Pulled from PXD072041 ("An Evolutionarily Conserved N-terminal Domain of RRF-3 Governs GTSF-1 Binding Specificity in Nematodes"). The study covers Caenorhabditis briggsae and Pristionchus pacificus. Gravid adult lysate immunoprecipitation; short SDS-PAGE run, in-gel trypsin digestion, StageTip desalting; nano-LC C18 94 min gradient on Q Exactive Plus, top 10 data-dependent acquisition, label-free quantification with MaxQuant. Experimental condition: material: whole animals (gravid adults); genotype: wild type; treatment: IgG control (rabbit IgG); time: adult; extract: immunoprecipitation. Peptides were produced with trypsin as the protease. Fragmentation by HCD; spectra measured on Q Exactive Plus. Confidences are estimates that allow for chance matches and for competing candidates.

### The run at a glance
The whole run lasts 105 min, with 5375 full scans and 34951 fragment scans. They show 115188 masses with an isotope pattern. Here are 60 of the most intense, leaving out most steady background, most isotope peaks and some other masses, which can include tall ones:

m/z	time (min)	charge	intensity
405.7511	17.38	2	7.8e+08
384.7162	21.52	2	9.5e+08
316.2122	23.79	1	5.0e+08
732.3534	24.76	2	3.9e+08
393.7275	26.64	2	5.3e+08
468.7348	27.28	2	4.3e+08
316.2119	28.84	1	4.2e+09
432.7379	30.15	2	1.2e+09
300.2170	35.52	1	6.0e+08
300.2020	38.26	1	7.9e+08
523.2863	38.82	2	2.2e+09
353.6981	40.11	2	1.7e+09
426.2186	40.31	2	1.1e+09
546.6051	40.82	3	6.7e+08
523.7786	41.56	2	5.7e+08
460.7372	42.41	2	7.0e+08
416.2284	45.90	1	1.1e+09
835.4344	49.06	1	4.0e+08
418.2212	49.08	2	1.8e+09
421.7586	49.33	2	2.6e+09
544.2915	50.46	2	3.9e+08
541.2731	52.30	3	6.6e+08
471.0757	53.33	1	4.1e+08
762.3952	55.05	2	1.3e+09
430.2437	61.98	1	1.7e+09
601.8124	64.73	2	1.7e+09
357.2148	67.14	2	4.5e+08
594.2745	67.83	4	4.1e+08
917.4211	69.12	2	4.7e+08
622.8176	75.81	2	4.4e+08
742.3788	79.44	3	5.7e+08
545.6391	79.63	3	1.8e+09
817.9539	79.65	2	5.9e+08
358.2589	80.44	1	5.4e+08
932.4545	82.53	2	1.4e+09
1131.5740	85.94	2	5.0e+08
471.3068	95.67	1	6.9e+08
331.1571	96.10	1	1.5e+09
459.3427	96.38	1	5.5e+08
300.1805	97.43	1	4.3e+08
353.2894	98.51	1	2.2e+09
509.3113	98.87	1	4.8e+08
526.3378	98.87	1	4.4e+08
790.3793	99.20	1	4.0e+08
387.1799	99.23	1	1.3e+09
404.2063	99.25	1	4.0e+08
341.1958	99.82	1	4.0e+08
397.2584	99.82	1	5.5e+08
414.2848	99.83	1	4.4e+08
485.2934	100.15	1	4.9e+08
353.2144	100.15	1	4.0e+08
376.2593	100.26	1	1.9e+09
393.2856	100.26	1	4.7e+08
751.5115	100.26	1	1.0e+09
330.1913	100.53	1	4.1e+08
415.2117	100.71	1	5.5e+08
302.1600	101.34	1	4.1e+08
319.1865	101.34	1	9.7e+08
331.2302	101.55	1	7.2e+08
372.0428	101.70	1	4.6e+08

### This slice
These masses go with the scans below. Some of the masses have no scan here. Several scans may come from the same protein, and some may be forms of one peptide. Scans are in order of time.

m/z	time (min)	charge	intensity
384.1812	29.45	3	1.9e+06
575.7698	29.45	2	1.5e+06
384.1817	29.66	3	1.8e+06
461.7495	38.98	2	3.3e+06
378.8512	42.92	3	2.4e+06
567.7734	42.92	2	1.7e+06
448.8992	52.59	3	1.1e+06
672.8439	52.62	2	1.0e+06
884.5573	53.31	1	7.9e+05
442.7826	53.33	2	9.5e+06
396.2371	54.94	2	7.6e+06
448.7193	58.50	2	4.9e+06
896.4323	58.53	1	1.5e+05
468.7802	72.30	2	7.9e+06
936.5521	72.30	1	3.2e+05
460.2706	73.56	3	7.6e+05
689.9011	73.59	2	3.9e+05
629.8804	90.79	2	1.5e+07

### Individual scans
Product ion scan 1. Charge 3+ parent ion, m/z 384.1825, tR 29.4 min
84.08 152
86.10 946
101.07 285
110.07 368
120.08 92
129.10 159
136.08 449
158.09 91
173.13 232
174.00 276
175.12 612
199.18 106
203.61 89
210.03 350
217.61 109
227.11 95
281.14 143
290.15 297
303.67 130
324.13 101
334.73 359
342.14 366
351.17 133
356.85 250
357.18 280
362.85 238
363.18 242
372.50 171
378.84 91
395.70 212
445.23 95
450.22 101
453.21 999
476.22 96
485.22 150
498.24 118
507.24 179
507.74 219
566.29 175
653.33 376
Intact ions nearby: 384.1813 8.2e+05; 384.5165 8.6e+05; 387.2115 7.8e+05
Rank 1: M(ox)NVHSIYDR
Probability: 99%
Peak labels: immonium L/I at 86.10, immonium H at 110.07, immonium Y at 136.08, y1-NH3 at 158.09, y1 at 175.12, y3^2 at 227.11, y2 at 290.15, prec-CH4SO^3 at 362.85, prec-CH4SO^3 M+1 at 363.18, y6^2 at 395.70, y7^2 at 445.23, y3 at 453.21, y4 at 566.29, y5 at 653.33

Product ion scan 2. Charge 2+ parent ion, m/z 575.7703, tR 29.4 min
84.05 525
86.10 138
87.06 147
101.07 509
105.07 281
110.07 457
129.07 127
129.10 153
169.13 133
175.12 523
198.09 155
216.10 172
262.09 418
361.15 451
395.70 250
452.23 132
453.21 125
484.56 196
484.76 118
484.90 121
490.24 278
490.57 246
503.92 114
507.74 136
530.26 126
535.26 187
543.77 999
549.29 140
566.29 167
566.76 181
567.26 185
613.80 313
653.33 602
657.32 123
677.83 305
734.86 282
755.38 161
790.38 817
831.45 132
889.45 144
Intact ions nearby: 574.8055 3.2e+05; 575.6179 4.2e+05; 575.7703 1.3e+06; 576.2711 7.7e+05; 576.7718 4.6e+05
Same neutral mass as scan 1, at another charge and at about the same time. The peaks in common include scan 1's y1, y3, y4, y5 and y6^2.
Rank 1: M(ox)NVHSIYDR
Probability: 99%
Peak labels: immonium L/I at 86.10, immonium N at 87.06, immonium H at 110.07, y1 at 175.12, b2-CH4SO at 198.09, b2 at 262.09, b3 at 361.15, y6^2 at 395.70, y3 at 453.21, prec-CH4SO^2 at 543.77, y4 at 566.29, prec-H2O^2 at 566.76, prec-NH3^2 at 567.26, y5 at 653.33, y6 at 790.38, y7 at 889.45

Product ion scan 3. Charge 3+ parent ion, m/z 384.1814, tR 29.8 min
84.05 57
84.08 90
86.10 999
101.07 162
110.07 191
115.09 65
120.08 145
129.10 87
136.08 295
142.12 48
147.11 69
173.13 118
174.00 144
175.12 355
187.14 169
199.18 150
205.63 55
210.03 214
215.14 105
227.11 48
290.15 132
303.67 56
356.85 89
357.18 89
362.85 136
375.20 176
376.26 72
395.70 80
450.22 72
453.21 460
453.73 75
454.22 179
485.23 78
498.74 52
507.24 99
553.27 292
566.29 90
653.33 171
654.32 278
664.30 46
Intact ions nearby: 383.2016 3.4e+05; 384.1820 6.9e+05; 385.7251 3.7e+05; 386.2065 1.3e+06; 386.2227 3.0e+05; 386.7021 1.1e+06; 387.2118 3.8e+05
Same precursor as scan 1 and at about the same time. The peaks in common include scan 1's y1, y2, y3, y3^2, y4, y5 and y6^2.
Rank 1: M(ox)NVHSIYDR
Probability: 99%
Peak labels: immonium L/I at 86.10, immonium H at 110.07, immonium Y at 136.08, y1 at 175.12, y3^2 at 227.11, y2 at 290.15, prec-CH4SO^3 at 362.85, y6^2 at 395.70, y3 at 453.21, y4 at 566.29, y5 at 653.33

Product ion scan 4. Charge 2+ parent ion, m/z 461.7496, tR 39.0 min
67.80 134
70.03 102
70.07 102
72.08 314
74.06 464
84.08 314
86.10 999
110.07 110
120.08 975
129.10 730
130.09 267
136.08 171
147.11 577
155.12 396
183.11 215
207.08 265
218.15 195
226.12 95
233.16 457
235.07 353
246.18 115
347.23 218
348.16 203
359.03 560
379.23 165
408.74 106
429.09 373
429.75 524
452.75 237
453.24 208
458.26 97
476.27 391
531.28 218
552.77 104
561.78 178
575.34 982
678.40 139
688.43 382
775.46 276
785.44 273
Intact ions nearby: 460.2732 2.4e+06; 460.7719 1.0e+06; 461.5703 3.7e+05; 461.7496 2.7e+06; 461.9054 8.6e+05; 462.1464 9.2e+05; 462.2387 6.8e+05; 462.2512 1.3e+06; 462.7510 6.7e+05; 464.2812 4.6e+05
Rank 1: M(ox)SIVETVK
Probability: 99%
Peak labels: immonium V at 72.08, immonium T at 74.06, immonium K-NH3 at 84.08, immonium L/I at 86.10, y1-H2O at 129.10, y1-NH3 at 130.09, y1 at 147.11, a2 at 207.08, b2 at 235.07, y2 at 246.18, y3 at 347.23, b3 at 348.16, y7-H2O^2 at 379.23, prec-CH4SO^2 at 429.75, prec-H2O^2 at 452.75, prec-NH3^2 at 453.24, y4-H2O at 458.26, y4 at 476.27, y5 at 575.34, y6 at 688.43, y7 at 775.46

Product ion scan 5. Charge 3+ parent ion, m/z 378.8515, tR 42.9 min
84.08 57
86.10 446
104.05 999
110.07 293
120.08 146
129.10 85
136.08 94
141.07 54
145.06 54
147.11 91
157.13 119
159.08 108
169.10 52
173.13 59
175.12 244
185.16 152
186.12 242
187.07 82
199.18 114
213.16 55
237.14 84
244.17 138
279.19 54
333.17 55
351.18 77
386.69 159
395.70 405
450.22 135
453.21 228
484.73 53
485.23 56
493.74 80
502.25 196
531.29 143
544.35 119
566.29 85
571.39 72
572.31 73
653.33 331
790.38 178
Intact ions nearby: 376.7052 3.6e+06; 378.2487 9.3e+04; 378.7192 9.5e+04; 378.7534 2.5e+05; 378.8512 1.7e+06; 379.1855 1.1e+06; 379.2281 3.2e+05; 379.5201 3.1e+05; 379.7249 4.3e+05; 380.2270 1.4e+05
Relative to scan 3, this peptide measures about 15.99 Da lighter. Shared peaks include scan 3's y1, y3, y4, y5 and y6^2.
Rank 1: MNVHSIYDR
Probability: 99%
Peak labels: immonium L/I at 86.10, immonium M at 104.05, immonium H at 110.07, immonium Y at 136.08, y1 at 175.12, int VH at 237.14, int NVH at 351.18, y6-H2O^2 at 386.69, y6^2 at 395.70, y3 at 453.21, y8-NH3^2 at 493.74, y8^2 at 502.25, y4 at 566.29, y5 at 653.33, y6 at 790.38

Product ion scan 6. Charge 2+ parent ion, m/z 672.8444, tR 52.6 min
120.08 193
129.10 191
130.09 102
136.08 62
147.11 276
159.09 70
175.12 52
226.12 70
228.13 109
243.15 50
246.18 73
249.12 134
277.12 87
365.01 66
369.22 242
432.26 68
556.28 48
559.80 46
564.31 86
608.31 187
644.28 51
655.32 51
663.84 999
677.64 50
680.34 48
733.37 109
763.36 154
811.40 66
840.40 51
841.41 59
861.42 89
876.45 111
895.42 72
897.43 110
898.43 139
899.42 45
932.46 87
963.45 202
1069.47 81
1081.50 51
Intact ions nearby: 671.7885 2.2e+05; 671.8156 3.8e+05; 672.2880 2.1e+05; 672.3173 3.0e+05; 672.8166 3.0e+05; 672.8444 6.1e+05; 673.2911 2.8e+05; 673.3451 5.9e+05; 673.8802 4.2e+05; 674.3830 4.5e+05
Rank 1: EPNKLSEDWVK
Probability: 99%
Peak labels: y1-H2O at 129.10, y1-NH3 at 130.09, y1 at 147.11, immonium W at 159.09, int NK at 243.15, y2 at 246.18, y3 at 432.26, y9^2 at 559.80, b5-H2O at 564.31, prec-H2O^2 at 663.84, y6 at 763.36, y7 at 876.45, b8-H2O at 895.42, b9-H2O at 1081.50

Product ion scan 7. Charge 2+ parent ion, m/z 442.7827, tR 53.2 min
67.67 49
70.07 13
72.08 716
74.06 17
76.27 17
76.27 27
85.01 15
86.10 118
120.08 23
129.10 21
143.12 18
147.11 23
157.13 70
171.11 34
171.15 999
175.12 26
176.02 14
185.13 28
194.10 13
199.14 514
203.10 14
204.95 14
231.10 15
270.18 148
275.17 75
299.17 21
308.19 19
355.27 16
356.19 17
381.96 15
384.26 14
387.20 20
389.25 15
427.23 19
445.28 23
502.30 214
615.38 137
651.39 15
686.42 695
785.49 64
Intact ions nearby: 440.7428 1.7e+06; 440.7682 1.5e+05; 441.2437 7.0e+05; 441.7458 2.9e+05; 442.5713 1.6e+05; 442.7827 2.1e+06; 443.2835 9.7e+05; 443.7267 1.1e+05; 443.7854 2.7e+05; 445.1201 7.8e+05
Rank 1: VVAIGGIGAK
Probability: 99%
Peak labels: immonium V at 72.08, immonium L/I at 86.10, y1-H2O at 129.10, int VA-CO at 143.12, y1 at 147.11, int AI-CO at 157.13, int VA at 171.11, a2 at 171.15, int AI at 185.13, b2 at 199.14, b3 at 270.18, y3 at 275.17, int AIGG at 299.17, y7^2 at 308.19, y5 at 445.28, y6 at 502.30, y7 at 615.38, y8 at 686.42, y9 at 785.49

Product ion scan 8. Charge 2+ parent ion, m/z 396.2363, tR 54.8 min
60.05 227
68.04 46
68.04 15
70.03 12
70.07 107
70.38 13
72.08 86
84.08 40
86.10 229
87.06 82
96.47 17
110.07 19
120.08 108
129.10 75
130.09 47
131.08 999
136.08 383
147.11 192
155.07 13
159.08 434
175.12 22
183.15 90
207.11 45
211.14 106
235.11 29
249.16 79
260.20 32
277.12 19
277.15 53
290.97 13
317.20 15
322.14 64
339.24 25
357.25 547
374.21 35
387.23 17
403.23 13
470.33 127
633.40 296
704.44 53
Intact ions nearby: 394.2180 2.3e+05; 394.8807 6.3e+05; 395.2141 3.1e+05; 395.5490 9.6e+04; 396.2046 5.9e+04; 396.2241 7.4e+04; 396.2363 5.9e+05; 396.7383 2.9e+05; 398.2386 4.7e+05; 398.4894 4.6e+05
Rank 1: SAYLPIK
Probability: 99%
Peak labels: a1 at 60.05, immonium P at 70.07, immonium K-NH3 at 84.08, immonium L/I at 86.10, y1-H2O at 129.10, y1-NH3 at 130.09, a2 at 131.08, immonium Y at 136.08, y1 at 147.11, b2 at 159.08, int LP-CO at 183.15, int AY-CO at 207.11, int LP at 211.14, int AY at 235.11, int YL-CO at 249.16, y2 at 260.20, int YL at 277.15, y5^2 at 317.20, b3 at 322.14, y3-H2O at 339.24, y3 at 357.25, int YLP at 374.21, prec-H2O^2 at 387.23, y4 at 470.33, y5 at 633.40, y6 at 704.44

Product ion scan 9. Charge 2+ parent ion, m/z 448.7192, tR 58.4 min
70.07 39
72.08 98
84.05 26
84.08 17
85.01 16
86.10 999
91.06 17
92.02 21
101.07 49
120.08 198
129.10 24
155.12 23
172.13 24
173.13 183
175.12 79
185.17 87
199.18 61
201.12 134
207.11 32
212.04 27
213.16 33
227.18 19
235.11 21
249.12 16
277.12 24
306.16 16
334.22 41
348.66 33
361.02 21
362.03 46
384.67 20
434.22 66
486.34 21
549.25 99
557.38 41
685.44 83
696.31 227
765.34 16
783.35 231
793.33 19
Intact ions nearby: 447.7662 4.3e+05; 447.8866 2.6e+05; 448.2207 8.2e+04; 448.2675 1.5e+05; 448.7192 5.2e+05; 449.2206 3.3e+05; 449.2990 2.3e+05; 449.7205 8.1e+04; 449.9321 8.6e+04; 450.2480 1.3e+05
Rank 1: LSFDQMR
Probability: 99%
Peak labels: immonium Q-NH3 at 84.05, immonium L/I at 86.10, immonium Q at 101.07, immonium F at 120.08, a2 at 173.13, y1 at 175.12, b2 at 201.12, int SF-CO at 207.11, int SF at 235.11, y2 at 306.16, y5^2 at 348.66, y3 at 434.22, y4 at 549.25, y5 at 696.31, y6-H2O at 765.34, y6 at 783.35

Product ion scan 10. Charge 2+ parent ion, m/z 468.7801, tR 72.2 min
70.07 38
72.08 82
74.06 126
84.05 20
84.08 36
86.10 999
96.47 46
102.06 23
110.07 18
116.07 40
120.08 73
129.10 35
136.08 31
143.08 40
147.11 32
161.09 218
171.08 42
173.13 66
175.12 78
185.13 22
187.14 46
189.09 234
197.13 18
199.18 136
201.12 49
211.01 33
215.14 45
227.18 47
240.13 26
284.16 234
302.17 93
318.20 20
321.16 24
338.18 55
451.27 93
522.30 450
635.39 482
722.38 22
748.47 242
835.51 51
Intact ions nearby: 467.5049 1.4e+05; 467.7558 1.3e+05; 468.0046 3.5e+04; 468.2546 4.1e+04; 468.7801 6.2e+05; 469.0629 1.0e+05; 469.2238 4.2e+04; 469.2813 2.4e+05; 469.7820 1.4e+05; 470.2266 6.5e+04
Rank 1: TSIIALYR
Probability: 99%
Peak labels: a1 at 74.06, immonium L/I at 86.10, immonium Y at 136.08, a2 at 161.09, b2-H2O at 171.08, int SI-CO at 173.13, y1 at 175.12, int IA at 185.13, b2 at 189.09, int II-CO at 199.18, int SI at 201.12, int II at 227.18, b3-H2O at 284.16, b3 at 302.17, y5^2 at 318.20, y2-NH3 at 321.16, y2 at 338.18, y3 at 451.27, y4 at 522.30, y5 at 635.39, y6 at 748.47, y7 at 835.51

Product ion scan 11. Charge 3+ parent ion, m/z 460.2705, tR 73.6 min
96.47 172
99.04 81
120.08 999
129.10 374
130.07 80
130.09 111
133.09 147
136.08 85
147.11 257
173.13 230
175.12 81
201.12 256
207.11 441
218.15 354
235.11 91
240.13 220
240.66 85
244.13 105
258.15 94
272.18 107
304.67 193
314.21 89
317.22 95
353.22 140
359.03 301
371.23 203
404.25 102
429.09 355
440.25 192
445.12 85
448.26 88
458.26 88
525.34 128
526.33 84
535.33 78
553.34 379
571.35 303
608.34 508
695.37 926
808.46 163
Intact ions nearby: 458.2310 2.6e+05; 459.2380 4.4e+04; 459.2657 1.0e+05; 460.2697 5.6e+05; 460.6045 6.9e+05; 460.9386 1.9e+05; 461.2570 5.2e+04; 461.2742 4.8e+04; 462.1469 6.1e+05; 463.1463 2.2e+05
Rank 1: EKTVLLSFGSVAK
Probability: 99%
Peak labels: immonium F at 120.08, y1-H2O at 129.10, y1-NH3 at 130.09, y1 at 147.11, y2-NH3 at 201.12, int SF-CO at 207.11, y2 at 218.15, int SF at 235.11, b2-H2O at 240.13, int GSV at 244.13, b2 at 258.15, y6^2 at 304.67, int TVL at 314.21, y3 at 317.22, y4 at 404.25, b4-H2O at 440.25, b4 at 458.26, b5-H2O at 553.34, b5 at 571.35, y6 at 608.34, y7 at 695.37, y8 at 808.46

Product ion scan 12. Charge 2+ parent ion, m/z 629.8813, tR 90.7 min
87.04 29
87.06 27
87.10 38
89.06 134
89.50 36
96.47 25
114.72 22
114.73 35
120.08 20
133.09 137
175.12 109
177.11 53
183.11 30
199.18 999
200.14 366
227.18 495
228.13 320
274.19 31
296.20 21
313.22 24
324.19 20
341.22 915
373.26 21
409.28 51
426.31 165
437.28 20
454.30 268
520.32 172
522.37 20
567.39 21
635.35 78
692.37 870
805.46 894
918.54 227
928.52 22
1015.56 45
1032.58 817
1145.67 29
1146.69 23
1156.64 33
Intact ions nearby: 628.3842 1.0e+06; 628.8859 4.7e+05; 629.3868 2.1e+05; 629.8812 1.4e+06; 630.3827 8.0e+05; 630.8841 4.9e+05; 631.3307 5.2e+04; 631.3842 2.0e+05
Rank 1: IINILGDFVVR
Probability: 99%
Peak labels: immonium N at 87.06, immonium F at 120.08, y1 at 175.12, a2 at 199.18, int IN-CO at 200.14, b2 at 227.18, int IN at 228.13, y2 at 274.19, a3 at 313.22, b3-NH3 at 324.19, b3 at 341.22, y3 at 373.26, a4 at 426.31, b4-NH3 at 437.28, b4 at 454.30, y4 at 520.32, b5 at 567.39, y5 at 635.35, y6 at 692.37, y7 at 805.46, y8 at 918.54, y9-NH3 at 1015.56, y9 at 1032.58, y10 at 1145.67

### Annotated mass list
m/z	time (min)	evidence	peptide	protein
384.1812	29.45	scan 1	M(ox)NVHSIYDR	glucuronosyltransferase (A0A2A6CZ85)
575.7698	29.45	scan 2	M(ox)NVHSIYDR	glucuronosyltransferase (A0A2A6CZ85)
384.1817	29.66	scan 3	M(ox)NVHSIYDR	glucuronosyltransferase (A0A2A6CZ85)
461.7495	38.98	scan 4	M(ox)SIVETVK	glucuronosyltransferase (A0A2A6CZ85)
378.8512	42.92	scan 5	MNVHSIYDR	glucuronosyltransferase (A0A2A6CZ85)
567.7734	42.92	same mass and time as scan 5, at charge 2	MNVHSIYDR	glucuronosyltransferase (A0A2A6CZ85)
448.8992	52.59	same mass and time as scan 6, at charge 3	EPNKLSEDWVK	glucuronosyltransferase (A0A2A6CZ85)
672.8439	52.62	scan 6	EPNKLSEDWVK	glucuronosyltransferase (A0A2A6CZ85)
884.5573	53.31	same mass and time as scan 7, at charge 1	VVAIGGIGAK	glucuronosyltransferase (A0A2A6CZ85)
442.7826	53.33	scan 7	VVAIGGIGAK	glucuronosyltransferase (A0A2A6CZ85)
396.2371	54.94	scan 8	SAYLPIK	glucuronosyltransferase (A0A2A6CZ85)
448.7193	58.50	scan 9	LSFDQMR	glucuronosyltransferase (A0A2A6CZ85)
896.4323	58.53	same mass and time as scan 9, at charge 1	LSFDQMR	glucuronosyltransferase (A0A2A6CZ85)
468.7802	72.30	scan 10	TSIIALYR	glucuronosyltransferase (A0A2A6CZ85)
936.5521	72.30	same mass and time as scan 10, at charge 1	TSIIALYR	glucuronosyltransferase (A0A2A6CZ85)
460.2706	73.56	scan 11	EKTVLLSFGSVAK	glucuronosyltransferase (A0A2A6CZ85)
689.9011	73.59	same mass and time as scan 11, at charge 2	EKTVLLSFGSVAK	glucuronosyltransferase (A0A2A6CZ85)
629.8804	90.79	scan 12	IINILGDFVVR	glucuronosyltransferase (A0A2A6CZ85)

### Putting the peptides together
- Scans 1, 2, 3, 4, 5, 6, 7, 8, 9, 10, 11 and 12: 9 peptides of glucuronosyltransferase (WBGene00091933, A0A2A6CZ85, Pristionchus pacificus). These scans cover residues 3330-3364, 3402-3422, 3428-3447 and 3450-3457 of its 3673 residues.